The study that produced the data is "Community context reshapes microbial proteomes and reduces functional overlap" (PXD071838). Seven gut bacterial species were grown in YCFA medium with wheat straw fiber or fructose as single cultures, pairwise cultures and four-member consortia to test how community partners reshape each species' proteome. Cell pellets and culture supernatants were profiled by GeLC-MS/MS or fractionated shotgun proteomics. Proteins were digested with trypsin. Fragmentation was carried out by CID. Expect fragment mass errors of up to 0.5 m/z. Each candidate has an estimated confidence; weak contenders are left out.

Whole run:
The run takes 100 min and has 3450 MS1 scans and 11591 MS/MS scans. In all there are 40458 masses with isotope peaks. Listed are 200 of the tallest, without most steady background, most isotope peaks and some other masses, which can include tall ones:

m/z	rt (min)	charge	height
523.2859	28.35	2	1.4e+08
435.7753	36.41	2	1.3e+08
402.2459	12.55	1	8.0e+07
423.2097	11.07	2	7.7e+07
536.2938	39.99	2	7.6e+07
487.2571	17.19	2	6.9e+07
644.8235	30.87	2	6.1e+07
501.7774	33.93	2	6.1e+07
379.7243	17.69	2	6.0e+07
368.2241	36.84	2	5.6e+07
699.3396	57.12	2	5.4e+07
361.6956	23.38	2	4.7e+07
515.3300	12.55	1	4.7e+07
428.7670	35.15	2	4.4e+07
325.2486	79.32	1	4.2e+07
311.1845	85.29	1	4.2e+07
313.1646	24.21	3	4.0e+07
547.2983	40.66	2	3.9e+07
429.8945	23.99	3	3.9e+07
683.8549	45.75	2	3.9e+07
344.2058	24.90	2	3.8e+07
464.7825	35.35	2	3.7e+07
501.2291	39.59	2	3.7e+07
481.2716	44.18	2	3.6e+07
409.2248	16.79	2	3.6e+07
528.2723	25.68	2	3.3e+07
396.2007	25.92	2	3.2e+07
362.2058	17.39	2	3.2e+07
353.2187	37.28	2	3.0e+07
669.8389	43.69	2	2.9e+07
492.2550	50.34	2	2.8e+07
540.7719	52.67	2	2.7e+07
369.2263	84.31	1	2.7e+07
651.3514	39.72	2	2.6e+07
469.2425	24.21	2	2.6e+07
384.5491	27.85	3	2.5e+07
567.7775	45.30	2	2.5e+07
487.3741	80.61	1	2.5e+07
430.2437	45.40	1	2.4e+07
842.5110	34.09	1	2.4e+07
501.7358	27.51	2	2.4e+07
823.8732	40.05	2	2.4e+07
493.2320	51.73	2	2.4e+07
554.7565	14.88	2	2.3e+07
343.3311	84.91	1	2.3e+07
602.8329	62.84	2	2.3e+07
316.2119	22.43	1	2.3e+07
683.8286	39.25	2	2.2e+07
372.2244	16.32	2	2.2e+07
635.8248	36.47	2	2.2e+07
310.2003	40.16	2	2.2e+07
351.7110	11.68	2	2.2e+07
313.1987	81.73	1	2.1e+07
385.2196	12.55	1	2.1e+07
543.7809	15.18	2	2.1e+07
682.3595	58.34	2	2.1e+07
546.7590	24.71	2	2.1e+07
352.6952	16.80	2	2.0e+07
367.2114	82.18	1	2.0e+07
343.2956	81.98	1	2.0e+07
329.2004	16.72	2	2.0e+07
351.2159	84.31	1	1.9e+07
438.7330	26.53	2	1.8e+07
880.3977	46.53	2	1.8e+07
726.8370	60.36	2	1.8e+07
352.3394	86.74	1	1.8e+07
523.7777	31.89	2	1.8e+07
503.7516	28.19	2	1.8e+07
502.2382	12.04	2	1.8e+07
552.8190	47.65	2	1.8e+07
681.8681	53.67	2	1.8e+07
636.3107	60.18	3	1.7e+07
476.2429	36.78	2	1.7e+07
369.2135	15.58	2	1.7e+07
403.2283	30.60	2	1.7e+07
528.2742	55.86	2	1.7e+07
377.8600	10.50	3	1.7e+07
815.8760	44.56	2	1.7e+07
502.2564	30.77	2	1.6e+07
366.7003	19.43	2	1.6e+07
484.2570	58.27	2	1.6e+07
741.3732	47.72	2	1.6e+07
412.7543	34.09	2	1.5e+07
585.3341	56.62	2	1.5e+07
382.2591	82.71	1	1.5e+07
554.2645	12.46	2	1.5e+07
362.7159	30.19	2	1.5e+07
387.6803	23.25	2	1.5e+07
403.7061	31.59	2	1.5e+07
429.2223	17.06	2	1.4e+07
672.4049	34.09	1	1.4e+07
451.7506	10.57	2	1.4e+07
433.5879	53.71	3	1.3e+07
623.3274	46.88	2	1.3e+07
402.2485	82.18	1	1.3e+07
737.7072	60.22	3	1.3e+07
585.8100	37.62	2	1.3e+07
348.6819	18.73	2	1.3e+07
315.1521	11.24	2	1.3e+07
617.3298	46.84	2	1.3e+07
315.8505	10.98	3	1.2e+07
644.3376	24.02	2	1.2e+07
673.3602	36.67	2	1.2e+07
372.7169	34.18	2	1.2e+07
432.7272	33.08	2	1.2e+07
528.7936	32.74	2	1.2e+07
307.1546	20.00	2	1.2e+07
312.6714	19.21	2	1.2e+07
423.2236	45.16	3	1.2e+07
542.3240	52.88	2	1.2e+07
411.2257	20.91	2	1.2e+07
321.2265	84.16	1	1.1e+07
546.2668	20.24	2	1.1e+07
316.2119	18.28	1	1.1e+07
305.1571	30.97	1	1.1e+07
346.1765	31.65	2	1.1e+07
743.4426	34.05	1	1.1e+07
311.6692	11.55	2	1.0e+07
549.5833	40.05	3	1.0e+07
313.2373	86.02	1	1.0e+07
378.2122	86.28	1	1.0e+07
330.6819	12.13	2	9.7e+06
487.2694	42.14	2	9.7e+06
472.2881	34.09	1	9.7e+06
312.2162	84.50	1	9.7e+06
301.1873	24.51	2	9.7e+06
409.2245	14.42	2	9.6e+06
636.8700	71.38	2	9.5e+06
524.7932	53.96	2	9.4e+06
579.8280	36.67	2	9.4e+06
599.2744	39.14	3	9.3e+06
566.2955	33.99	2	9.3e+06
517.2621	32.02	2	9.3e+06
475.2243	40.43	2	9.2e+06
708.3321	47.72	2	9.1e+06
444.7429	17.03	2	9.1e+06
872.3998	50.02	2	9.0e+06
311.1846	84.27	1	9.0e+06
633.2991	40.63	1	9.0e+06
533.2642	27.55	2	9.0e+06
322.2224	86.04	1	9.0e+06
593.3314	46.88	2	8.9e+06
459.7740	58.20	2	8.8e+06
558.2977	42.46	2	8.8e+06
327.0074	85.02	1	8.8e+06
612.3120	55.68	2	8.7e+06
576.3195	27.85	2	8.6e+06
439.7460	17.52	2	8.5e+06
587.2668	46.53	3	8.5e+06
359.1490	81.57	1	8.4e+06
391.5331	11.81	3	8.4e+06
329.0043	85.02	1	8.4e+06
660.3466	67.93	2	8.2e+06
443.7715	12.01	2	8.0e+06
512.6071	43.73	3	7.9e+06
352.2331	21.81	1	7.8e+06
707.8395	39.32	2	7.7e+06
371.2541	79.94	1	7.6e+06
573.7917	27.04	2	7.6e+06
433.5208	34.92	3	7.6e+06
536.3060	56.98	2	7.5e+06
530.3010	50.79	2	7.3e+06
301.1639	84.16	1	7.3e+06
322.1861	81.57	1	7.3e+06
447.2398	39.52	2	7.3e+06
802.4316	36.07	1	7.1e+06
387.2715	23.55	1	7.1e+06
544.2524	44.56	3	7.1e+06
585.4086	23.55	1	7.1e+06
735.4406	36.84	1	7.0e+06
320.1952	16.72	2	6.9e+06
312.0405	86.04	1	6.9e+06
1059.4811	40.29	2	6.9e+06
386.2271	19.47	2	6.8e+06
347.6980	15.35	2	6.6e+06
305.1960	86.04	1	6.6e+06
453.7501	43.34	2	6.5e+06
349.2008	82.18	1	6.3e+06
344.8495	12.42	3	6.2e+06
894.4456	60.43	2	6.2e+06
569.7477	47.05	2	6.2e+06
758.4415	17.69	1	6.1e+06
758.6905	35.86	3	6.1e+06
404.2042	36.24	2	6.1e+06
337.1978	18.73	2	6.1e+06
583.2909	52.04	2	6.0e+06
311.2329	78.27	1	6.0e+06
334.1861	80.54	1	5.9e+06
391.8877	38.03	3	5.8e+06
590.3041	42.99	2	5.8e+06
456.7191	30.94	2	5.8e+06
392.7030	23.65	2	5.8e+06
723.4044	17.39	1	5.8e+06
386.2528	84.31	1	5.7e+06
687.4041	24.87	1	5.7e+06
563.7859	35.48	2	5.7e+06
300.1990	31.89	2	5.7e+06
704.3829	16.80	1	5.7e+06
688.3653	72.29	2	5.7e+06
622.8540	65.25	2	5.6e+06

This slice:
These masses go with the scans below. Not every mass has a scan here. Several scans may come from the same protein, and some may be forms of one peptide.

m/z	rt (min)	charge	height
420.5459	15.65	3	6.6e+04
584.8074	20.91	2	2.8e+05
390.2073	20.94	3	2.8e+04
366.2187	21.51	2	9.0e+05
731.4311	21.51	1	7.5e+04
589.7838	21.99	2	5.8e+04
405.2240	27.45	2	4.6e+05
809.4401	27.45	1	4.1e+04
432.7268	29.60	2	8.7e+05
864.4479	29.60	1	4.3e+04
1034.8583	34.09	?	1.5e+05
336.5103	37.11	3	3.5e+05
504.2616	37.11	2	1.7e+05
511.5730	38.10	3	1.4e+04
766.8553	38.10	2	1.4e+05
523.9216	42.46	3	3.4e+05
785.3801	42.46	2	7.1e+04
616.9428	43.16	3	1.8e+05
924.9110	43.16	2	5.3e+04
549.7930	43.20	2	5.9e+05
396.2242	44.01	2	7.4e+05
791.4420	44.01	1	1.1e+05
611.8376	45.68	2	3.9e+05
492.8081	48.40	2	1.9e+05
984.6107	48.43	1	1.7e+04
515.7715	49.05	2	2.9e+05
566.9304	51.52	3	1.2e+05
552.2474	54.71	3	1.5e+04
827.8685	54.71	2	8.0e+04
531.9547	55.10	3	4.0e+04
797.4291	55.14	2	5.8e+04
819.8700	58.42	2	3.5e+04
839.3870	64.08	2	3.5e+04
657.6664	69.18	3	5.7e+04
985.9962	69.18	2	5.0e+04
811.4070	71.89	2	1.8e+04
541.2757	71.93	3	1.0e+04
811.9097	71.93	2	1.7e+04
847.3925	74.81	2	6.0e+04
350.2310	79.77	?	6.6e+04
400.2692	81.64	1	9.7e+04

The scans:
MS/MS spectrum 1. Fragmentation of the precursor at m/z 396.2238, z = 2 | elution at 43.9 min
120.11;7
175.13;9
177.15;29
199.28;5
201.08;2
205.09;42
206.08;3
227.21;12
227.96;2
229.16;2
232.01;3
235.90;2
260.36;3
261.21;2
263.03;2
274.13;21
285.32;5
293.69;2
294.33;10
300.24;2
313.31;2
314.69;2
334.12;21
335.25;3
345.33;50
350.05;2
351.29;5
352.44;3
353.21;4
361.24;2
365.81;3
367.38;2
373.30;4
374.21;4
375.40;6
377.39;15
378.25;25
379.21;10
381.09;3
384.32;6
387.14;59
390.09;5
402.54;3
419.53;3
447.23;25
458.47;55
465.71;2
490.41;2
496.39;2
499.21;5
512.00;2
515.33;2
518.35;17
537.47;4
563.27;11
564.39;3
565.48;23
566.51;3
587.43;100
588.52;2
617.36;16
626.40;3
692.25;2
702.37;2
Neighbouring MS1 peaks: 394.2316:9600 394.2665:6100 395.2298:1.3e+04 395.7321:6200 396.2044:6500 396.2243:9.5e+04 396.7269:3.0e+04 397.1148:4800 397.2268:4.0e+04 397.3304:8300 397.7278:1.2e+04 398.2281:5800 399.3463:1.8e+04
Rank 1: GFEIAVR
Chance of being right: 0.95
Protein: Beta-glucosidase (SAMN02745229_00733, A0A1M5U735, Butyrivibrio fibrisolvens)
Peak assignments:
m/z 175.13: y1
m/z 274.13: y2
m/z 345.33: y3
m/z 458.47: y4
m/z 587.43: y5
m/z 294.33: y5^2
m/z 205.09: b2
m/z 334.12: b3
m/z 447.23: b4
m/z 518.35: b5
m/z 617.36: b6
m/z 177.15: a2
m/z 387.14: p-18^2
m/z 120.11: immonium F
m/z 588.52: y5 13C

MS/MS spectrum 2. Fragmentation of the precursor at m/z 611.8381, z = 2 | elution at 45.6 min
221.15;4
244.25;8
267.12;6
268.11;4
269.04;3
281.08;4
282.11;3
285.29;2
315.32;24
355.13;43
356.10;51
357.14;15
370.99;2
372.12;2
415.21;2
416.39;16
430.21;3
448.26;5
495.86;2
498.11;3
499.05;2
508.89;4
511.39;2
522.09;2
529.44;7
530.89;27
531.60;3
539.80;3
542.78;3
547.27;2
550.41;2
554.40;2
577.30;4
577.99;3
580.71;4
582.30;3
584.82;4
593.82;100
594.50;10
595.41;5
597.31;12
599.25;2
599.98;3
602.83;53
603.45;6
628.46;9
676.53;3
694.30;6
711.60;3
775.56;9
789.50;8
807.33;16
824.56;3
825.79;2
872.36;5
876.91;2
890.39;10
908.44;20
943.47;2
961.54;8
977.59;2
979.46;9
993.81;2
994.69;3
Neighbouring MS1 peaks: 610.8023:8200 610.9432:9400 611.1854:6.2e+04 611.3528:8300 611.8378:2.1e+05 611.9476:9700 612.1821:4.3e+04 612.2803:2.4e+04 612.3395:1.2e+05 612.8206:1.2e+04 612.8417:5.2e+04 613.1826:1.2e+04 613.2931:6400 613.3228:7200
Rank 1: GSTTTFVLTAPK
Chance of being right: 0.99
Protein: Beta-glucosidase (SAMN02745229_00733, A0A1M5U735, Butyrivibrio fibrisolvens)
Peak assignments:
m/z 244.25: y2
m/z 315.32: y3
m/z 416.39: y4
m/z 529.44: y5
m/z 628.46: y6
m/z 775.56: y7
m/z 977.59: y9
m/z 448.26: b5
m/z 694.30: b7
m/z 807.33: b8
m/z 908.44: b9
m/z 979.46: b10
m/z 511.39: y5-18
m/z 530.89: y10-18^2
m/z 430.21: b5-18
m/z 577.30: b6-18
m/z 676.53: b7-18
m/z 789.50: b8-18
m/z 890.39: b9-18
m/z 961.54: b10-18
m/z 602.83: p-18^2

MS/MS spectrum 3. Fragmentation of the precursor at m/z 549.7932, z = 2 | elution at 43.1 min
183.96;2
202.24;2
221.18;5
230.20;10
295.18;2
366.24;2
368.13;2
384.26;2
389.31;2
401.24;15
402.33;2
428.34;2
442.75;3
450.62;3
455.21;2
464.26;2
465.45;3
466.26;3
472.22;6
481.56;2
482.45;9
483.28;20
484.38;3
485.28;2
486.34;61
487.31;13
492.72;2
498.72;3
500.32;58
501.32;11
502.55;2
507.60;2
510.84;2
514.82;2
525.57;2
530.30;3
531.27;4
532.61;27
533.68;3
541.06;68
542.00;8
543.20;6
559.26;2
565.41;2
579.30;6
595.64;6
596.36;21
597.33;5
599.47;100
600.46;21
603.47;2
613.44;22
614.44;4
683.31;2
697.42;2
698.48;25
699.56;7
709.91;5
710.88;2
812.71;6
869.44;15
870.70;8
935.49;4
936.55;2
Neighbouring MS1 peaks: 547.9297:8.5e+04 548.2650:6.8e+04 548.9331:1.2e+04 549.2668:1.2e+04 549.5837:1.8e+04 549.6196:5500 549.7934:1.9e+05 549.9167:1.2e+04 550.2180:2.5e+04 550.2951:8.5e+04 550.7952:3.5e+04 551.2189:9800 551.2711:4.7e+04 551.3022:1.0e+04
Rank 1: NDGNVLPLEK
Chance of being right: 0.99
Protein: Beta-glucosidase (SAMN02745229_00733, A0A1M5U735, Butyrivibrio fibrisolvens)
Peak assignments:
m/z 389.31: y3
m/z 486.34: y4
m/z 599.47: y5
m/z 698.48: y6
m/z 812.71: y7
m/z 869.44: y8
m/z 230.20: b2
m/z 401.24: b4
m/z 500.32: b5
m/z 613.44: b6
m/z 384.26: b4-17
m/z 483.28: b5-17
m/z 596.36: b6-17
m/z 935.49: b9-17
m/z 541.06: p-18^2
m/z 402.33: b4 13C
m/z 484.38: b5-17 13C
m/z 487.31: y4 13C
m/z 501.32: b5 13C
m/z 597.33: b6-17 13C
m/z 600.46: y5 13C
m/z 614.44: b6 13C
m/z 699.56: y6 13C
m/z 936.55: b9-17 13C

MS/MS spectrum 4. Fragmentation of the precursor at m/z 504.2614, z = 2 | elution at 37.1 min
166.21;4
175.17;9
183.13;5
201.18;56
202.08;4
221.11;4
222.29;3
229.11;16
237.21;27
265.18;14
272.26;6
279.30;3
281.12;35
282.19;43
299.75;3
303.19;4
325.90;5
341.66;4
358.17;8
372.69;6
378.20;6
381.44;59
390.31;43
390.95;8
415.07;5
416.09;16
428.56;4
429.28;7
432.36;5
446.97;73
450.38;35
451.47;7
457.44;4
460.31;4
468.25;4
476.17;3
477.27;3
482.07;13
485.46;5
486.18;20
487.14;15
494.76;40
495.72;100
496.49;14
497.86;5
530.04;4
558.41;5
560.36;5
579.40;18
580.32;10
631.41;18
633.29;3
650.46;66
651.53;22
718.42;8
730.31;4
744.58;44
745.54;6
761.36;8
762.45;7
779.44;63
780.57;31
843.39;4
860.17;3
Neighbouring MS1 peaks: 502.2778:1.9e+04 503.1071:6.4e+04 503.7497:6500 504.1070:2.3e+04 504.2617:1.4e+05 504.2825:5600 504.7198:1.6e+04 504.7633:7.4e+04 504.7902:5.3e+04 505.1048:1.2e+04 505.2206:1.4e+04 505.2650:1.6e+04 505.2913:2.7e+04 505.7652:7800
Rank 1: DIEAEFKR
Chance of being right: 0.99
Protein: Beta-glucosidase (SAMN02745229_00733, A0A1M5U735, Butyrivibrio fibrisolvens)
Peak assignments:
m/z 175.17: y1
m/z 303.19: y2
m/z 450.38: y3
m/z 579.40: y4
m/z 650.46: y5
m/z 779.44: y6
m/z 390.31: y6^2
m/z 446.97: y7^2
m/z 229.11: b2
m/z 358.17: b3
m/z 429.28: b4
m/z 558.41: b5
m/z 432.36: y3-18
m/z 761.36: y6-18
m/z 201.18: a2
m/z 495.72: p-18^2
m/z 451.47: y3 13C
m/z 651.53: y5 13C
m/z 780.57: y6 13C

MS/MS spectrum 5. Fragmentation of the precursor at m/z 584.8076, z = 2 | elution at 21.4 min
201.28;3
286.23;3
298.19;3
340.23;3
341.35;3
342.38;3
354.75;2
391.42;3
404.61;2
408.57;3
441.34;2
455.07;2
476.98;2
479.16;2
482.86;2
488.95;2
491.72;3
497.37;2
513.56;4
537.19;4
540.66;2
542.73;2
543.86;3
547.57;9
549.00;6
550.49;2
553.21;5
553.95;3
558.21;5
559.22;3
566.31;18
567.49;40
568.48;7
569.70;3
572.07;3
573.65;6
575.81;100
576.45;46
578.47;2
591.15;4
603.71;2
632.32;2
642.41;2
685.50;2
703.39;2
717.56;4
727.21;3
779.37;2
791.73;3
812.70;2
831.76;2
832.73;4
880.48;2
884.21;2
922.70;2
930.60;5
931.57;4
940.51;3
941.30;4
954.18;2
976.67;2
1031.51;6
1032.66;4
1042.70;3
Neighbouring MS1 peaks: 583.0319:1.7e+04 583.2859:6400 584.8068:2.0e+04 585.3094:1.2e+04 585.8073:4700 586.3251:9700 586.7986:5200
Rank 1: HTVNNIVSER
Chance of being right: 0.99
Protein: Beta-glucosidase (SAMN02745229_00733, A0A1M5U735, Butyrivibrio fibrisolvens)
Peak assignments:
m/z 391.42: y3
m/z 717.56: y6
m/z 930.60: y8
m/z 1031.51: y9
m/z 566.31: b5
m/z 286.23: y2-18
m/z 575.81: p-18^2
m/z 931.57: y8 13C
m/z 1032.66: y9 13C

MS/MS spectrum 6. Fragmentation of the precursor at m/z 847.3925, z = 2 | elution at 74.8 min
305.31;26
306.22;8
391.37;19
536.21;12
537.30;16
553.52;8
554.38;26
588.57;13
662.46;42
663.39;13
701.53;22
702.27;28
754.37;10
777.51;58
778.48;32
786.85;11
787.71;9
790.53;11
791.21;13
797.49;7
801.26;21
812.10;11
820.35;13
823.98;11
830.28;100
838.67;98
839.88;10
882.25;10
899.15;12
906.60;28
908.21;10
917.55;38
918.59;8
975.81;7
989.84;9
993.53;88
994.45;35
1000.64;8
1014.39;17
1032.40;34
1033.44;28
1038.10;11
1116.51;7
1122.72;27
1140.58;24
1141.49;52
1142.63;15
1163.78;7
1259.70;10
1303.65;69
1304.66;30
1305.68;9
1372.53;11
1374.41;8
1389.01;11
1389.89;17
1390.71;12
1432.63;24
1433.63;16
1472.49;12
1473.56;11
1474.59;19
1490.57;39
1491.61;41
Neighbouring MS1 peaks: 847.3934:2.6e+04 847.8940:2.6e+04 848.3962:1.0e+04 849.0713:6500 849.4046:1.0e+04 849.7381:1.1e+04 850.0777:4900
Rank 1: NFEYFSEDPFLTGK
Chance of being right: 0.99
Protein: Beta-glucosidase (SAMN02745229_00733, A0A1M5U735, Butyrivibrio fibrisolvens)
Peak assignments:
m/z 305.31: y3
m/z 662.46: y6
m/z 777.51: y7
m/z 906.60: y8
m/z 993.53: y9
m/z 1140.58: y10
m/z 1303.65: y11
m/z 1432.63: y12
m/z 790.53: y13^2
m/z 391.37: b3
m/z 554.38: b4
m/z 701.53: b5
m/z 917.55: b7
m/z 1032.40: b8
m/z 1490.57: b12
m/z 1122.72: y10-18
m/z 536.21: b4-18
m/z 537.30: b4-17
m/z 1014.39: b8-18
m/z 1259.70: b10-17
m/z 1372.53: b11-17
m/z 838.67: p-18^2
m/z 663.39: y6 13C
m/z 778.48: y7 13C
m/z 918.59: b7 13C
m/z 994.45: y9 13C
m/z 1033.44: b8 13C
m/z 1304.66: y11 13C
m/z 1433.63: y12 13C
m/z 1491.61: b12 13C

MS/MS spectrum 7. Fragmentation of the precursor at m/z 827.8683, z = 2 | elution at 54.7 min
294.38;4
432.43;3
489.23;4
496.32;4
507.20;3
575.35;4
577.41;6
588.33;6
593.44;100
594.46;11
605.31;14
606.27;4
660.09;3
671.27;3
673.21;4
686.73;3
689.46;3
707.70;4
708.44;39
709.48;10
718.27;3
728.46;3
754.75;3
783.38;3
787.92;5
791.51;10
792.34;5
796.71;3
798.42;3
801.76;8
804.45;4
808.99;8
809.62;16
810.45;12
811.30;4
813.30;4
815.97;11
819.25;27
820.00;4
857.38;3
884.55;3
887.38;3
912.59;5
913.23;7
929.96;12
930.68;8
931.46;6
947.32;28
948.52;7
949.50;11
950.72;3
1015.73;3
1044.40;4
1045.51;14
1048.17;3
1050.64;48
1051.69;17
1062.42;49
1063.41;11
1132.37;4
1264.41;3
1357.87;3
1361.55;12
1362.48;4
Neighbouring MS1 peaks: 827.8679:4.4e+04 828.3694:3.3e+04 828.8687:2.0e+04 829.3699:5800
Rank 1: M(+15.99)NEDVTQLDPSDFK
Chance of being right: 0.99
Protein: Beta-glucosidase (SAMN02745229_00733, A0A1M5U735, Butyrivibrio fibrisolvens)
Peak assignments:
m/z 294.38: y2
m/z 496.32: y4
m/z 593.44: y5
m/z 708.44: y6
m/z 949.50: y8
m/z 1050.64: y9
m/z 605.31: b5
m/z 947.32: b8
m/z 1062.42: b9
m/z 1361.55: b12
m/z 804.45: y7-17
m/z 489.23: b4-17
m/z 588.33: b5-17
m/z 1044.40: b9-18
m/z 1045.51: b9-17
m/z 577.41: a5
m/z 819.25: p-18^2
m/z 594.46: y5 13C
m/z 606.27: b5 13C
m/z 709.48: y6 13C
m/z 1051.69: y9 13C
m/z 1063.41: b9 13C
m/z 1362.48: b12 13C

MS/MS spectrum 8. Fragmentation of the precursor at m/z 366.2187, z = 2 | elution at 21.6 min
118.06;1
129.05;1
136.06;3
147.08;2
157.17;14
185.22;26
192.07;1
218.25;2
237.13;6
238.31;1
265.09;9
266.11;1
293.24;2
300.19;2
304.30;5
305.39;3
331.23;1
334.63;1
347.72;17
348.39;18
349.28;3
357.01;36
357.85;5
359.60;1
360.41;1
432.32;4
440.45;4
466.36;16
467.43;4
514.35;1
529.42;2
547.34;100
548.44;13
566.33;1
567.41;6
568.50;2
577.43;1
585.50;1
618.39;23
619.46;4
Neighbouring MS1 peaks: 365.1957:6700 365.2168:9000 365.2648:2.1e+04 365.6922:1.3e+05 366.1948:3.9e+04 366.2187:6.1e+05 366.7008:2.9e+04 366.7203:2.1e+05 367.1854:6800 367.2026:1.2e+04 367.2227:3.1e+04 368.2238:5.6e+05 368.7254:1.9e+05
Rank 1: LADTIAK
Chance of being right: 0.99
Protein: Beta-glucosidase (SAMN02745229_00733, A0A1M5U735, Butyrivibrio fibrisolvens)
Peak assignments:
m/z 432.32: y4
m/z 547.34: y5
m/z 618.39: y6
m/z 185.22: b2
m/z 300.19: b3
m/z 567.41: b6-18
m/z 157.17: a2
m/z 357.01: p-18^2
m/z 548.44: y5 13C
m/z 568.50: b6-18 13C
m/z 619.46: y6 13C

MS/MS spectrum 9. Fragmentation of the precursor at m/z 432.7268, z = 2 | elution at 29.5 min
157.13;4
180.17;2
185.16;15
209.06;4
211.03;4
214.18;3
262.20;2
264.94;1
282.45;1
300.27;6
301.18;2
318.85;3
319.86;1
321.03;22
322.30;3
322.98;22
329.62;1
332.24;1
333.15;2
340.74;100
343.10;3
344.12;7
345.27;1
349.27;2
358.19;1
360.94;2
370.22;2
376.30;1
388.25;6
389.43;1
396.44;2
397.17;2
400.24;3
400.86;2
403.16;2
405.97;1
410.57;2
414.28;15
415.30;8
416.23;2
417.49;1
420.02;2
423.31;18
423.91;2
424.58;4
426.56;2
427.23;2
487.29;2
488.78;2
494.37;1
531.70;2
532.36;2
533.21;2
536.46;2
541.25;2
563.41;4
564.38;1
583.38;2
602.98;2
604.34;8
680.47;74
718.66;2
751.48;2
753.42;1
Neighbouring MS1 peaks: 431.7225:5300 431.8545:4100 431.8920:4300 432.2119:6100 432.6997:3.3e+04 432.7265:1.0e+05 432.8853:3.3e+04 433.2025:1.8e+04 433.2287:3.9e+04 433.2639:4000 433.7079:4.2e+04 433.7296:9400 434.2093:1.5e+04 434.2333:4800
Rank 1: ALPYTGDK
Chance of being right: 0.95
Protein: Beta-glucosidase (SAMN02745229_00733, A0A1M5U735, Butyrivibrio fibrisolvens)
Peak assignments:
m/z 680.47: y6
m/z 340.74: y6^2
m/z 185.16: b2
m/z 157.13: a2

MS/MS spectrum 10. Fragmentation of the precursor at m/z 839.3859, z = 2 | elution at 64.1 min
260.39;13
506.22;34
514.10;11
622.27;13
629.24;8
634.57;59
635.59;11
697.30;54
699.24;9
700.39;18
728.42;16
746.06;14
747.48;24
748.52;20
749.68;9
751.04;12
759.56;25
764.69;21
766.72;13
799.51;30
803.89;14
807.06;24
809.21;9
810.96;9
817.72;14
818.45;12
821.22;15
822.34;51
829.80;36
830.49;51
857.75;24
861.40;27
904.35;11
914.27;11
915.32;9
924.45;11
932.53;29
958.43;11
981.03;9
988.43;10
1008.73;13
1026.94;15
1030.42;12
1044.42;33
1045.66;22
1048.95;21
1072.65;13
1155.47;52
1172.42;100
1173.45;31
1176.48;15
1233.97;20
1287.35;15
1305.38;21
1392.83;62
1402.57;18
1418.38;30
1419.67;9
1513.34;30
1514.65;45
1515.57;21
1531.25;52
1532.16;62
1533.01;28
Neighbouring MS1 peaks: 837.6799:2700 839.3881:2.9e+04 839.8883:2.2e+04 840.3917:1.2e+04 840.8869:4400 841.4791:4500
Rank 1: DAVSEEDANLQDMIK
Chance of being right: 0.99
Protein: Beta-glucosidase (SAMN02745229_00733, A0A1M5U735, Butyrivibrio fibrisolvens)
Peak assignments:
m/z 260.39: y2
m/z 506.22: y4
m/z 634.57: y5
m/z 747.48: y6
m/z 861.40: y7
m/z 932.53: y8
m/z 1176.48: y10
m/z 1305.38: y11
m/z 1392.83: y12
m/z 697.30: y12^2
m/z 746.06: b7
m/z 1044.42: b10
m/z 1172.42: b11
m/z 1287.35: b12
m/z 1418.38: b13
m/z 1030.42: y9-17
m/z 914.27: b9-17
m/z 1155.47: b11-17
m/z 1514.65: b14-17
m/z 830.49: p-18^2
m/z 635.59: y5 13C
m/z 1173.45: b11 13C
m/z 1515.57: b14-17 13C

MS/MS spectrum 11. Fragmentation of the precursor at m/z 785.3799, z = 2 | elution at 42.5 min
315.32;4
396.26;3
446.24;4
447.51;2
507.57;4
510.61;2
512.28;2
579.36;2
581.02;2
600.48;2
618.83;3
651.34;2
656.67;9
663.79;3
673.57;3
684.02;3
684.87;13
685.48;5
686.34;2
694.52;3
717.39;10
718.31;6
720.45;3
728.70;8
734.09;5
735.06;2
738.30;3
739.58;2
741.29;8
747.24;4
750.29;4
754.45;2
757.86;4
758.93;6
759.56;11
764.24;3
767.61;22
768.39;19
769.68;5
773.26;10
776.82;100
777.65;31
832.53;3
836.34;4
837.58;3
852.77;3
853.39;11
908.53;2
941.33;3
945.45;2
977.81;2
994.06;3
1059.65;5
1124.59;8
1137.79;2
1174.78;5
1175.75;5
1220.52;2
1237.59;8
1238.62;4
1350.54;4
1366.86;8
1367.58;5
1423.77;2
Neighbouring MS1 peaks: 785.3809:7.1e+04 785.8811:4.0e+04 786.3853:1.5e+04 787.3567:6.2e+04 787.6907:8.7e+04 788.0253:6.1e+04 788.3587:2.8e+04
Rank 1: NSGHDNLDSALLEGK
Chance of being right: 0.99
Protein: Beta-glucosidase (SAMN02745229_00733, A0A1M5U735, Butyrivibrio fibrisolvens)
Peak assignments:
m/z 446.24: y4
m/z 717.39: y7
m/z 832.53: y8
m/z 945.45: y9
m/z 1059.65: y10
m/z 1174.78: y11
m/z 656.67: y12^2
m/z 684.87: y13^2
m/z 728.70: y14^2
m/z 396.26: b4
m/z 738.30: b7
m/z 853.39: b8
m/z 1124.59: b11
m/z 1237.59: b12
m/z 1366.86: b13
m/z 1423.77: b14
m/z 315.32: y3-18
m/z 720.45: b7-18
m/z 836.34: b8-17
m/z 1220.52: b12-17
m/z 776.82: p-18^2
m/z 718.31: y7 13C
m/z 1238.62: b12 13C

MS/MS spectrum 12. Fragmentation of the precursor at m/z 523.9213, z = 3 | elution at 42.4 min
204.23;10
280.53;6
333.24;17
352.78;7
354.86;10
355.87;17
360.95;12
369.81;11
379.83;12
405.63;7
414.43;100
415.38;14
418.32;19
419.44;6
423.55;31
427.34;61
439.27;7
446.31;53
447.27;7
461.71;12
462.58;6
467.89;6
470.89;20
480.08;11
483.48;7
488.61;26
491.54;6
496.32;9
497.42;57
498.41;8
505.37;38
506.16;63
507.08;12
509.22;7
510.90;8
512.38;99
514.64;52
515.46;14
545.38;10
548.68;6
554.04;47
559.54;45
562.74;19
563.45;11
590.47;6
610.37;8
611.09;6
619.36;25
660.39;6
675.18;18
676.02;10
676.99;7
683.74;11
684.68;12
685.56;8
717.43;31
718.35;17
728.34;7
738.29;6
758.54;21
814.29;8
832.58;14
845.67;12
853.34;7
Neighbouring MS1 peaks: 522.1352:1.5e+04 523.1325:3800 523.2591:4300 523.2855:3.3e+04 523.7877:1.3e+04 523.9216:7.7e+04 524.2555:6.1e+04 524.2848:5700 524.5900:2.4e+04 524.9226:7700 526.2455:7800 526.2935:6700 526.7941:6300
The same neutral mass as scan 11, at another charge and at about the same time. Recurring here: that scan's b7, b8, y4, y7, y8 and y14^2.
Rank 1: NSGHDNLDSALLEGK
Chance of being right: 0.99
Protein: Beta-glucosidase (SAMN02745229_00733, A0A1M5U735, Butyrivibrio fibrisolvens)
Peak assignments:
m/z 204.23: y2
m/z 333.24: y3
m/z 446.31: y4
m/z 559.54: y5
m/z 717.43: y7
m/z 832.58: y8
m/z 728.34: y14^2
m/z 738.29: b7
m/z 369.81: b7^2
m/z 853.34: b8
m/z 427.34: b8^2
m/z 470.89: b9^2
m/z 506.16: b10^2
m/z 562.74: b11^2
m/z 619.36: b12^2
m/z 683.74: b13^2
m/z 360.95: b7-18^2
m/z 418.32: b8-18^2
m/z 461.71: b9-18^2
m/z 497.42: b10-18^2
m/z 554.04: b11-18^2
m/z 610.37: b12-18^2
m/z 447.27: y4 13C
m/z 718.35: y7 13C

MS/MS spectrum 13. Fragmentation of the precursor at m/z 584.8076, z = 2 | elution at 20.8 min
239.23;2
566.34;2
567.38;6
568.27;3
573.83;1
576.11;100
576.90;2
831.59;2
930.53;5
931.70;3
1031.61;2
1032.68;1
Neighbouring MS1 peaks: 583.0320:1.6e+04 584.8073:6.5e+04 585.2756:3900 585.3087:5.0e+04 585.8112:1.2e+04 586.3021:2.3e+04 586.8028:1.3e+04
The same precursor as scan 5. The peaks in common include scan 5's b5, y8 and y9.
Rank 1: HTVNNIVSER
Chance of being right: 0.90
Protein: Beta-glucosidase (SAMN02745229_00733, A0A1M5U735, Butyrivibrio fibrisolvens)
Peak assignments:
m/z 831.59: y7
m/z 930.53: y8
m/z 1031.61: y9
m/z 239.23: b2
m/z 566.34: b5
m/z 576.11: p-18^2
m/z 931.70: y8 13C
m/z 1032.68: y9 13C

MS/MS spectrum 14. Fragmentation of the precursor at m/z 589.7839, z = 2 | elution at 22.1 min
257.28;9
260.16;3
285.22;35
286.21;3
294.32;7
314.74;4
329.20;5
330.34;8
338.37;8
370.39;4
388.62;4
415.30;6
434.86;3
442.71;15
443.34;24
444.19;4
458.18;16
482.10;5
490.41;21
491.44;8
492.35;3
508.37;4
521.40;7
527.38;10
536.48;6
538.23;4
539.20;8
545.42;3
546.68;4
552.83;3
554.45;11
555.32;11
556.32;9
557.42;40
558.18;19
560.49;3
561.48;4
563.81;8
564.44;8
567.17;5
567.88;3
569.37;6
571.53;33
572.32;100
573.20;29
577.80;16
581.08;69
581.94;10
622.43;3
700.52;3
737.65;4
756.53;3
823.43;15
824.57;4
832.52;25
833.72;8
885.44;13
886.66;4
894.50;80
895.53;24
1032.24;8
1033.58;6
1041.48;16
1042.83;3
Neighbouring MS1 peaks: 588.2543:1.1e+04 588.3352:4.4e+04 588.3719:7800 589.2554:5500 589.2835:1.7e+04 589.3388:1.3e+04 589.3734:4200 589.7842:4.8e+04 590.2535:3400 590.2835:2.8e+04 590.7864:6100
Rank 1: HFAGNTQEFK
Chance of being right: 0.99
Protein: Beta-glucosidase (SAMN02745229_00733, A0A1M5U735, Butyrivibrio fibrisolvens)
Peak assignments:
m/z 294.32: y2
m/z 823.43: y7
m/z 894.50: y8
m/z 1041.48: y9
m/z 521.40: y9^2
m/z 285.22: b2
m/z 527.38: b5
m/z 756.53: b7
m/z 885.44: b8
m/z 443.34: b8^2
m/z 257.28: a2
m/z 581.08: p-18^2
m/z 824.57: y7 13C
m/z 895.53: y8 13C

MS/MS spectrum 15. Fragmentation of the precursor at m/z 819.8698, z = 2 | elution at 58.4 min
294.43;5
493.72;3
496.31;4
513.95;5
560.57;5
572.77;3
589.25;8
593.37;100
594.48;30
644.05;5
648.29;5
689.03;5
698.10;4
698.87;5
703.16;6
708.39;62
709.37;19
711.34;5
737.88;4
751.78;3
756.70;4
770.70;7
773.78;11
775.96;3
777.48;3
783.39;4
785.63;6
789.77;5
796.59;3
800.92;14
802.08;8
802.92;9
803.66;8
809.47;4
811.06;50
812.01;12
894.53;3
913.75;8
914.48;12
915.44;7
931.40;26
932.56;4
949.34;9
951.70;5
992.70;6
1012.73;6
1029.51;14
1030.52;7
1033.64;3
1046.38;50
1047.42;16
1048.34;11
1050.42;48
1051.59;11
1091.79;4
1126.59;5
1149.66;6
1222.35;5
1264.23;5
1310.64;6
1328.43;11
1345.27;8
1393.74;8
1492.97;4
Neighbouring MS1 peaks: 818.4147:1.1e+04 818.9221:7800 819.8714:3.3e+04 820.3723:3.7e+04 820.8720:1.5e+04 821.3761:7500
Compared with scan 7, the neutral mass is about 16.00 Da lighter. Recurring here: scan 7's y4, y5, y6, y8 and y9. Shifted by that mass: scan 7's b5 to 589.25, b8 to 931.40, b9 to 1046.38.
Rank 1: MNEDVTQLDPSDFK
Chance of being right: 0.99
Protein: Beta-glucosidase (SAMN02745229_00733, A0A1M5U735, Butyrivibrio fibrisolvens)
Peak assignments:
m/z 496.31: y4
m/z 593.37: y5
m/z 708.39: y6
m/z 949.34: y8
m/z 1050.42: y9
m/z 1149.66: y10
m/z 1393.74: y12
m/z 589.25: b5
m/z 931.40: b8
m/z 1046.38: b9
m/z 914.48: b8-17
m/z 1029.51: b9-17
m/z 1126.59: b10-17
m/z 1328.43: b12-17
m/z 811.06: p-18^2
m/z 594.48: y5 13C
m/z 709.37: y6 13C
m/z 915.44: b8-17 13C
m/z 1030.52: b9-17 13C
m/z 1047.42: b9 13C
m/z 1051.59: y9 13C

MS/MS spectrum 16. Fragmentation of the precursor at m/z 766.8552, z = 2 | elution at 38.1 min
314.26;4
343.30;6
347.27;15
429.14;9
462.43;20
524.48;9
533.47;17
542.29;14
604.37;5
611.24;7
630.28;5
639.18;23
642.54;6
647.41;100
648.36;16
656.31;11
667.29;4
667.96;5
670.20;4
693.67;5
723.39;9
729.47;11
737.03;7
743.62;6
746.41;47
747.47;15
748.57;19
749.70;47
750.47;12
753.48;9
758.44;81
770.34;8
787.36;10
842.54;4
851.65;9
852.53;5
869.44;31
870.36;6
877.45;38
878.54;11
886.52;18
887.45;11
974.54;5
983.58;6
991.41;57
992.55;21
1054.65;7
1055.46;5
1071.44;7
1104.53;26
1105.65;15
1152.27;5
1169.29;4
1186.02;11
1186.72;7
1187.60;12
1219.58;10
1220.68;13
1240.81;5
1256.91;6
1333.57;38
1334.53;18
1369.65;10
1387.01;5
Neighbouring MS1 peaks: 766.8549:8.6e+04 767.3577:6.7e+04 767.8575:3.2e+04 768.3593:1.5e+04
Rank 1: AQNDLNMVNADAEK
Chance of being right: 0.99
Protein: Beta-glucosidase (SAMN02745229_00733, A0A1M5U735, Butyrivibrio fibrisolvens)
Peak assignments:
m/z 347.27: y3
m/z 462.43: y4
m/z 533.47: y5
m/z 647.41: y6
m/z 746.41: y7
m/z 877.45: y8
m/z 991.41: y9
m/z 1104.53: y10
m/z 1219.58: y11
m/z 1333.57: y12
m/z 667.29: y12^2
m/z 314.26: b3
m/z 429.14: b4
m/z 542.29: b5
m/z 656.31: b6
m/z 787.36: b7
m/z 886.52: b8
m/z 1071.44: b10
m/z 1186.72: b11
m/z 630.28: y6-17
m/z 729.47: y7-17
m/z 974.54: y9-17
m/z 524.48: b5-18
m/z 639.18: b6-17
m/z 770.34: b7-17
m/z 869.44: b8-17
m/z 983.58: b9-17
m/z 1054.65: b10-17
m/z 1369.65: b13-17
m/z 648.36: y6 13C
m/z 747.47: y7 13C
m/z 870.36: b8-17 13C
m/z 878.54: y8 13C
m/z 887.45: b8 13C
m/z 992.55: y9 13C
m/z 1055.46: b10-17 13C
m/z 1105.65: y10 13C
m/z 1334.53: y12 13C

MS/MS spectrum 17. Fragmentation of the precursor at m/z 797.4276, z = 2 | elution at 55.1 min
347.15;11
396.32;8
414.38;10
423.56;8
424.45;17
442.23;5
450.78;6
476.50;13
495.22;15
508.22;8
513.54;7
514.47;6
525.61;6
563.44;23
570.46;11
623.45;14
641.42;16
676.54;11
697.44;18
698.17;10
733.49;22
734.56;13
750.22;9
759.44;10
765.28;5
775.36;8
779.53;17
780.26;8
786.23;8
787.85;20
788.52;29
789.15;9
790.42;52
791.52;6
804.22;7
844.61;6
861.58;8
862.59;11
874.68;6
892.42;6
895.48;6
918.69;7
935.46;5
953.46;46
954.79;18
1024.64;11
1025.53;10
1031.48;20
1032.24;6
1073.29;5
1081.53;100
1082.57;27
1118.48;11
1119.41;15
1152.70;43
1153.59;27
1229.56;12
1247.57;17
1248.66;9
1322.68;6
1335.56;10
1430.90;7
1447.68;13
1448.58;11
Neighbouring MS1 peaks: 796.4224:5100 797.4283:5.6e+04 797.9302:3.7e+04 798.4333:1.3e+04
Rank 1: VTAGIAGAYGGLSESLK
Chance of being right: 0.99
Protein: Beta-glucosidase (SAMN02745229_00733, A0A1M5U735, Butyrivibrio fibrisolvens)
Peak assignments:
m/z 347.15: y3
m/z 476.50: y4
m/z 563.44: y5
m/z 676.54: y6
m/z 733.49: y7
m/z 790.42: y8
m/z 953.46: y9
m/z 1024.64: y10
m/z 1081.53: y11
m/z 1152.70: y12
m/z 1322.68: y14
m/z 697.44: y15^2
m/z 442.23: b5
m/z 570.46: b7
m/z 641.42: b8
m/z 804.22: b9
m/z 861.58: b10
m/z 918.69: b11
m/z 1031.48: b12
m/z 1118.48: b13
m/z 1247.57: b14
m/z 1447.68: b16
m/z 935.46: y9-18
m/z 424.45: b5-18
m/z 495.22: b6-18
m/z 623.45: b8-18
m/z 1229.56: b14-18
m/z 414.38: a5
m/z 788.52: p-18^2
m/z 734.56: y7 13C
m/z 791.52: y8 13C
m/z 1082.57: y11 13C
m/z 1153.59: y12 13C
m/z 1248.66: b14 13C
m/z 1448.58: b16 13C

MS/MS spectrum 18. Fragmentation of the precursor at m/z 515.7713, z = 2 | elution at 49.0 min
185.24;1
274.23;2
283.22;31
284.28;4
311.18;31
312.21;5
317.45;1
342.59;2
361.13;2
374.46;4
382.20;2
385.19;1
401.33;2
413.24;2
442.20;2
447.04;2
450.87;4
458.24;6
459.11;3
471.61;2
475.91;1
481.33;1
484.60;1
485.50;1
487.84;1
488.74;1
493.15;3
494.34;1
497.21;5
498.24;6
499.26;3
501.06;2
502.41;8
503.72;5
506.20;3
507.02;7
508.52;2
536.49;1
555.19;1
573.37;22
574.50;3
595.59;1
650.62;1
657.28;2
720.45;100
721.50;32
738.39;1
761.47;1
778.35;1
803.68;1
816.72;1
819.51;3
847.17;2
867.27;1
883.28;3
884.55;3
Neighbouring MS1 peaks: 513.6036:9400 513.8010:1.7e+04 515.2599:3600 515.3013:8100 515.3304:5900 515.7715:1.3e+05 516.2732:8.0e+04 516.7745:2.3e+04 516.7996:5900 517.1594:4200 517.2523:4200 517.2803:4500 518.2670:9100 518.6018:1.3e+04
Rank 1: FYFAQGGLK
Chance of being right: 0.99
Protein: Beta-glucosidase (SAMN02745229_00733, A0A1M5U735, Butyrivibrio fibrisolvens)
Peak assignments:
m/z 502.41: y5
m/z 573.37: y6
m/z 720.45: y7
m/z 442.20: y8^2
m/z 311.18: b2
m/z 458.24: b3
m/z 884.55: b8
m/z 283.22: a2
m/z 574.50: y6 13C
m/z 721.50: y7 13C

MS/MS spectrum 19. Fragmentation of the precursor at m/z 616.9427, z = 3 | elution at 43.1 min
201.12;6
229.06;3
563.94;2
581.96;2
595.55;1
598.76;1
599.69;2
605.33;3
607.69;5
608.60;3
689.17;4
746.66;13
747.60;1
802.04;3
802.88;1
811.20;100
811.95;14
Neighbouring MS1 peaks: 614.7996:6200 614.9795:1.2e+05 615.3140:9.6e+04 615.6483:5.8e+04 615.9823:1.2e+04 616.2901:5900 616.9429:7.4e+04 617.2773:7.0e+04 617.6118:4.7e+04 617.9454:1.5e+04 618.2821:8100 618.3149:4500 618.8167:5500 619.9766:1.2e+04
Rank 1: DIEDYSSTENFGSEKK
Chance of being right: 0.90
Protein: Beta-glucosidase (SAMN02745229_00733, A0A1M5U735, Butyrivibrio fibrisolvens)
Peak assignments:
m/z 607.69: y11^2
m/z 689.17: y12^2
m/z 746.66: y13^2
m/z 811.20: y14^2
m/z 229.06: b2
m/z 802.04: y14-18^2
m/z 201.12: a2

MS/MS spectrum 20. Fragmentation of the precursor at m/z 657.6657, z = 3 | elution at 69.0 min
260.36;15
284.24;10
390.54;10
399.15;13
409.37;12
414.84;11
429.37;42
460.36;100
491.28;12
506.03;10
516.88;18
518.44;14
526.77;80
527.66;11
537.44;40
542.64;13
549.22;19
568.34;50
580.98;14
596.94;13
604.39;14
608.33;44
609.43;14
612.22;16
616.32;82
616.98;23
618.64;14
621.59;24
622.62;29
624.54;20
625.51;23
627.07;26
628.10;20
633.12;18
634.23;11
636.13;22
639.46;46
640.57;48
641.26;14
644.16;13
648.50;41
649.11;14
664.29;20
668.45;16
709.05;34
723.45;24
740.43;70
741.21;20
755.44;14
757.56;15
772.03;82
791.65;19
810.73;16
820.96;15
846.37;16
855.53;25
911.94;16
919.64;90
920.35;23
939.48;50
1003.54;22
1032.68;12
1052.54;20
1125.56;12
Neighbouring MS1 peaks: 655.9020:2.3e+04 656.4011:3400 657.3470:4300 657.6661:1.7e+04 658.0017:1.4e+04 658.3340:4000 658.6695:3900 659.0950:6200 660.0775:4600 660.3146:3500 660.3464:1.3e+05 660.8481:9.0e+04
Rank 1: ADNQPDVAQLPVSVFQDK
Chance of being right: 0.99
Protein: Beta-glucosidase (SAMN02745229_00733, A0A1M5U735, Butyrivibrio fibrisolvens)
Peak assignments:
m/z 537.44: y4
m/z 919.64: y8
m/z 460.36: y8^2
m/z 1032.68: y9
m/z 516.88: y9^2
m/z 580.98: y10^2
m/z 616.32: y11^2
m/z 772.03: y14^2
m/z 429.37: b4
m/z 641.26: b6
m/z 740.43: b7
m/z 939.48: b9
m/z 1052.54: b10
m/z 526.77: b10^2
m/z 668.45: b13^2
m/z 791.65: b15^2
m/z 855.53: b16^2
m/z 284.24: b3-17
m/z 709.05: b14-18^2
m/z 723.45: y6 or y13^2

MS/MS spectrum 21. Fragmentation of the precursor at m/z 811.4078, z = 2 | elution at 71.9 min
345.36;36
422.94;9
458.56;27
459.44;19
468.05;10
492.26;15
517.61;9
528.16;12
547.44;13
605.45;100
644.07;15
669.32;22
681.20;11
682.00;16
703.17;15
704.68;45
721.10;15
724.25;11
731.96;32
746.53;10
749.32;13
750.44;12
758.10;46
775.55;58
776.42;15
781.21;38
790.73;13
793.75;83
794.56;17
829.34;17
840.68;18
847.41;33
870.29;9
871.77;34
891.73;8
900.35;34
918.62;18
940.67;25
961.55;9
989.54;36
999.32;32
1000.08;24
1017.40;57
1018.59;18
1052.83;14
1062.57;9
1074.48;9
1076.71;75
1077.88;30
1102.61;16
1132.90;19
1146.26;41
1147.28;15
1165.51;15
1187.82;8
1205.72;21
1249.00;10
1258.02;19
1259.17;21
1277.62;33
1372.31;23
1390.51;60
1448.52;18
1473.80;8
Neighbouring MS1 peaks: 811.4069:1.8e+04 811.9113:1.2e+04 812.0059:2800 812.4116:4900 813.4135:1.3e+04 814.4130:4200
Rank 1: EASEESDVAVFIIGR
Chance of being right: 0.99
Protein: Beta-glucosidase (SAMN02745229_00733, A0A1M5U735, Butyrivibrio fibrisolvens)
Peak assignments:
m/z 345.36: y3
m/z 458.56: y4
m/z 605.45: y5
m/z 704.68: y6
m/z 775.55: y7
m/z 989.54: y9
m/z 1076.71: y10
m/z 1205.72: y11
m/z 847.41: b8
m/z 918.62: b9
m/z 1017.40: b10
m/z 1277.62: b12
m/z 1390.51: b13
m/z 1187.82: y11-18
m/z 528.16: b5-18
m/z 829.34: b8-18
m/z 900.35: b9-18
m/z 776.42: y7 13C
m/z 1018.59: b10 13C
m/z 1077.88: y10 13C

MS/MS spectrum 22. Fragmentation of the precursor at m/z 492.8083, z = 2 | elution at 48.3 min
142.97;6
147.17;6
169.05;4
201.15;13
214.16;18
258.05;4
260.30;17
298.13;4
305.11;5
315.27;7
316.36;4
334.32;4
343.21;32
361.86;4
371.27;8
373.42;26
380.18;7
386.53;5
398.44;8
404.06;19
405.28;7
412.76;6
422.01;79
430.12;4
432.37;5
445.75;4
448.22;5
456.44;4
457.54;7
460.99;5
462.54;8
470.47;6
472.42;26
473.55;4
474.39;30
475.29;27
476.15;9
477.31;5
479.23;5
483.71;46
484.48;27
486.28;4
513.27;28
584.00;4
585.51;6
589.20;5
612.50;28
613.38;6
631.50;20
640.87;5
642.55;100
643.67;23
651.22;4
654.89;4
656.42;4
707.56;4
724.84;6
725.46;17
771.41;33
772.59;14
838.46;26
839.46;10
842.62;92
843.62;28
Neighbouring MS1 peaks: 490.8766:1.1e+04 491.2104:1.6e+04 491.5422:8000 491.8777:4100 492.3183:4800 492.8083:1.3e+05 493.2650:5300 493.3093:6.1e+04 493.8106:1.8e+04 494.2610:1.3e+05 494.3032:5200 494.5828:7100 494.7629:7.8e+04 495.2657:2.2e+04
Rank 1: AAAEGIVLLK
Chance of being right: 0.99
Protein: Beta-glucosidase (SAMN02745229_00733, A0A1M5U735, Butyrivibrio fibrisolvens)
Peak assignments:
m/z 147.17: y1
m/z 260.30: y2
m/z 373.42: y3
m/z 472.42: y4
m/z 585.51: y5
m/z 642.55: y6
m/z 771.41: y7
m/z 842.62: y8
m/z 422.01: y8^2
m/z 214.16: b3
m/z 343.21: b4
m/z 513.27: b6
m/z 612.50: b7
m/z 725.46: b8
m/z 838.46: b9
m/z 707.56: b8-18
m/z 315.27: a4
m/z 483.71: p-18^2
m/z 473.55: y4 13C
m/z 613.38: b7 13C
m/z 643.67: y6 13C
m/z 772.59: y7 13C
m/z 839.46: b9 13C
m/z 843.62: y8 13C

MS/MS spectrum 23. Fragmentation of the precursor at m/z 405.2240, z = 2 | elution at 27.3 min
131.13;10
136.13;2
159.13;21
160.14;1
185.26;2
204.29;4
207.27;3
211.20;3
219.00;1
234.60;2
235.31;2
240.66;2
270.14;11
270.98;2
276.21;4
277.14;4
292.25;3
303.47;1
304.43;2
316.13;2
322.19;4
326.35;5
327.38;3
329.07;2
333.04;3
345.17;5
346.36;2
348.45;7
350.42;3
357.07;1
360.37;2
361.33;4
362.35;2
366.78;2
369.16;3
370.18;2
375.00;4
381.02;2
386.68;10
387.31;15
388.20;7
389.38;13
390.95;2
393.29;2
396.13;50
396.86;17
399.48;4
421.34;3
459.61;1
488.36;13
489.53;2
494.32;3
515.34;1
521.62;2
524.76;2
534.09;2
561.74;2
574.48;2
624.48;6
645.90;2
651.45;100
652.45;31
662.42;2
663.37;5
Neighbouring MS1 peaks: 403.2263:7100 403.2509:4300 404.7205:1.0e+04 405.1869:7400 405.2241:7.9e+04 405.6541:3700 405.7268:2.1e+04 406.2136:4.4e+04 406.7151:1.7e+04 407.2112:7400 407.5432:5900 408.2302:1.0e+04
Rank 1: SAYVLEK
Chance of being right: 0.99
Protein: Beta-glucosidase (SAMN02745229_00733, A0A1M5U735, Butyrivibrio fibrisolvens)
Peak assignments:
m/z 276.21: y2
m/z 389.38: y3
m/z 488.36: y4
m/z 651.45: y5
m/z 159.13: b2
m/z 322.19: b3
m/z 421.34: b4
m/z 663.37: b6
m/z 131.13: a2
m/z 396.13: p-18^2
m/z 136.13: immonium Y
m/z 489.53: y4 13C
m/z 652.45: y5 13C

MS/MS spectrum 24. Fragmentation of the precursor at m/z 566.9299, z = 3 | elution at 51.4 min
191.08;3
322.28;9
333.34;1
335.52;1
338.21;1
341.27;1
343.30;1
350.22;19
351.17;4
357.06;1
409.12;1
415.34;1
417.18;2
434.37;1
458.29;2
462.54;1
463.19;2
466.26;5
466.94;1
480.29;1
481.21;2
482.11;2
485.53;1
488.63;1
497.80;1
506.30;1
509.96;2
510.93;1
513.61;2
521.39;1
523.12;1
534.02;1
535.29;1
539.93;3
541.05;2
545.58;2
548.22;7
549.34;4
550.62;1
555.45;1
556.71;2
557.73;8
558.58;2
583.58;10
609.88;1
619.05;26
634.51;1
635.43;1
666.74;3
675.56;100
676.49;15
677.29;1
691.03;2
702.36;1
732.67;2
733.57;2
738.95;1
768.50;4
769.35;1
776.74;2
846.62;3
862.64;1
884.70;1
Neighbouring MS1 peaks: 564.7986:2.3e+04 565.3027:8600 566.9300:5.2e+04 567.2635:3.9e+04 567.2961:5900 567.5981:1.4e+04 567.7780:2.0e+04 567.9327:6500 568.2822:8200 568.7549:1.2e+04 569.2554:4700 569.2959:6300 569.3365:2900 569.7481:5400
Rank 1: YWLASYDDSGVTGHK
Chance of being right: 0.99
Protein: Beta-glucosidase (SAMN02745229_00733, A0A1M5U735, Butyrivibrio fibrisolvens)
Peak assignments:
m/z 539.93: y10^2
m/z 583.58: y11^2
m/z 619.05: y12^2
m/z 675.56: y13^2
m/z 350.22: b2
m/z 463.19: b3
m/z 322.28: a2
m/z 351.17: b2 13C

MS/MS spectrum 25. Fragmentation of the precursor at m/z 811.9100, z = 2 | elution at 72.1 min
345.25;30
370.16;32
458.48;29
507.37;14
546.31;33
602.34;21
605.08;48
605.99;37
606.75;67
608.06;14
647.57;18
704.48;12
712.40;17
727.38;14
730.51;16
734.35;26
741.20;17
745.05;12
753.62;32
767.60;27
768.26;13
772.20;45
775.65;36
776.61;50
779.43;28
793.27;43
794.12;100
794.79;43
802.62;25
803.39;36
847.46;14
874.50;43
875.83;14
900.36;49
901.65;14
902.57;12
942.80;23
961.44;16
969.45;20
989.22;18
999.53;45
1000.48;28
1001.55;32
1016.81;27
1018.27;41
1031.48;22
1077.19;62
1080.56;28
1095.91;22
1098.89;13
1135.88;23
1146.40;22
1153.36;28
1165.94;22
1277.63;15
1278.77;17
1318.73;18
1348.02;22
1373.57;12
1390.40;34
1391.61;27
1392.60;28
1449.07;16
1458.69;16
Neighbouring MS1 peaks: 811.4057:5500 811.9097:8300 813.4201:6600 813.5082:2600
Rank 1: EASEESDVAVFIIGR as its M+1 isotope
Chance of being right: 0.99
Protein: Beta-glucosidase (SAMN02745229_00733, A0A1M5U735, Butyrivibrio fibrisolvens)
Peak assignments:
m/z 345.25: y3
m/z 458.48: y4
m/z 704.48: y6
m/z 775.65: y7
m/z 874.50: y8
m/z 546.31: b5
m/z 847.46: b8
m/z 1277.63: b12
m/z 900.36: b9-18
m/z 999.53: b10-18
m/z 1146.40: b11-18
m/z 802.62: p-18^2
m/z 803.39: p-17^2
m/z 1000.48: b10-18 13C

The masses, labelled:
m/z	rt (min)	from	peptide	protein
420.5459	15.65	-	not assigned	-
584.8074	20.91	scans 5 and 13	HTVNNIVSER	Beta-glucosidase (A0A1M5U735)
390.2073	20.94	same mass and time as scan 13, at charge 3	HTVNNIVSER	Beta-glucosidase (A0A1M5U735)
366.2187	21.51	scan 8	LADTIAK	Beta-glucosidase (A0A1M5U735)
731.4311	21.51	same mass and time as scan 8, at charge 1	LADTIAK	Beta-glucosidase (A0A1M5U735)
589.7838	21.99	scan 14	HFAGNTQEFK	Beta-glucosidase (A0A1M5U735)
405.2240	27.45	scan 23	SAYVLEK	Beta-glucosidase (A0A1M5U735)
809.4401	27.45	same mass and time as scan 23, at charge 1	SAYVLEK	Beta-glucosidase (A0A1M5U735)
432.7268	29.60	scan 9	ALPYTGDK	Beta-glucosidase (A0A1M5U735)
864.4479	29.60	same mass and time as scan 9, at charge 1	ALPYTGDK	Beta-glucosidase (A0A1M5U735)
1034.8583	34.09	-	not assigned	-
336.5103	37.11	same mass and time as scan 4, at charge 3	DIEAEFKR	Beta-glucosidase (A0A1M5U735)
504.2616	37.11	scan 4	DIEAEFKR	Beta-glucosidase (A0A1M5U735)
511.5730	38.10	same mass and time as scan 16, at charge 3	AQNDLNMVNADAEK	Beta-glucosidase (A0A1M5U735)
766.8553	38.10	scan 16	AQNDLNMVNADAEK	Beta-glucosidase (A0A1M5U735)
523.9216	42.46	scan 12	NSGHDNLDSALLEGK	Beta-glucosidase (A0A1M5U735)
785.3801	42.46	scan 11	NSGHDNLDSALLEGK	Beta-glucosidase (A0A1M5U735)
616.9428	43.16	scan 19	DIEDYSSTENFGSEKK	Beta-glucosidase (A0A1M5U735)
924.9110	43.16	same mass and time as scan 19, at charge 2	DIEDYSSTENFGSEKK	Beta-glucosidase (A0A1M5U735)
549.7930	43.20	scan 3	NDGNVLPLEK	Beta-glucosidase (A0A1M5U735)
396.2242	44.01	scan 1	GFEIAVR	Beta-glucosidase (A0A1M5U735)
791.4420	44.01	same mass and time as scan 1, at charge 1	GFEIAVR	Beta-glucosidase (A0A1M5U735)
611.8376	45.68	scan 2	GSTTTFVLTAPK	Beta-glucosidase (A0A1M5U735)
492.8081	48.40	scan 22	AAAEGIVLLK	Beta-glucosidase (A0A1M5U735)
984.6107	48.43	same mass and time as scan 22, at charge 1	AAAEGIVLLK	Beta-glucosidase (A0A1M5U735)
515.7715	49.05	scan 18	FYFAQGGLK	Beta-glucosidase (A0A1M5U735)
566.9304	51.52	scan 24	YWLASYDDSGVTGHK	Beta-glucosidase (A0A1M5U735)
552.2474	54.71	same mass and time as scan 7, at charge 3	M(+15.99)NEDVTQLDPSDFK	Beta-glucosidase (A0A1M5U735)
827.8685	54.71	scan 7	M(+15.99)NEDVTQLDPSDFK	Beta-glucosidase (A0A1M5U735)
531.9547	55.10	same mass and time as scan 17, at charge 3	VTAGIAGAYGGLSESLK	Beta-glucosidase (A0A1M5U735)
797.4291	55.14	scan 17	VTAGIAGAYGGLSESLK	Beta-glucosidase (A0A1M5U735)
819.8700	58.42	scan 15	MNEDVTQLDPSDFK	Beta-glucosidase (A0A1M5U735)
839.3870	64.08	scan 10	DAVSEEDANLQDMIK	Beta-glucosidase (A0A1M5U735)
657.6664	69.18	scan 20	ADNQPDVAQLPVSVFQDK	Beta-glucosidase (A0A1M5U735)
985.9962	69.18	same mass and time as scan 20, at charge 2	ADNQPDVAQLPVSVFQDK	Beta-glucosidase (A0A1M5U735)
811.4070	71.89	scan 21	EASEESDVAVFIIGR	Beta-glucosidase (A0A1M5U735)
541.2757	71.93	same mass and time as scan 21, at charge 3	EASEESDVAVFIIGR	Beta-glucosidase (A0A1M5U735)
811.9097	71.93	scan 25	EASEESDVAVFIIGR as its M+1 isotope	Beta-glucosidase (A0A1M5U735)
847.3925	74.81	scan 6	NFEYFSEDPFLTGK	Beta-glucosidase (A0A1M5U735)
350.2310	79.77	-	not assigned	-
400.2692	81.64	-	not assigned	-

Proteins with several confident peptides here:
- Scans 1, 2, 3, 4, 5, 6, 7, 8, 9, 10, 11, 12, 13, 14, 15, 16, 17, 18, 19, 20, 21, 22, 23, 24 and 25: 21 peptides of Beta-glucosidase (SAMN02745229_00733, A0A1M5U735, Butyrivibrio fibrisolvens). These scans cover residues 17-36, 123-137, 223-245, 354-375, 453-460, 500-516, 593-606, 626-635, 637-646, 655-661, 728-756, 795-809, 812-825, 829-840, 852-869, 903-911 and 922-929 of its 935 residues.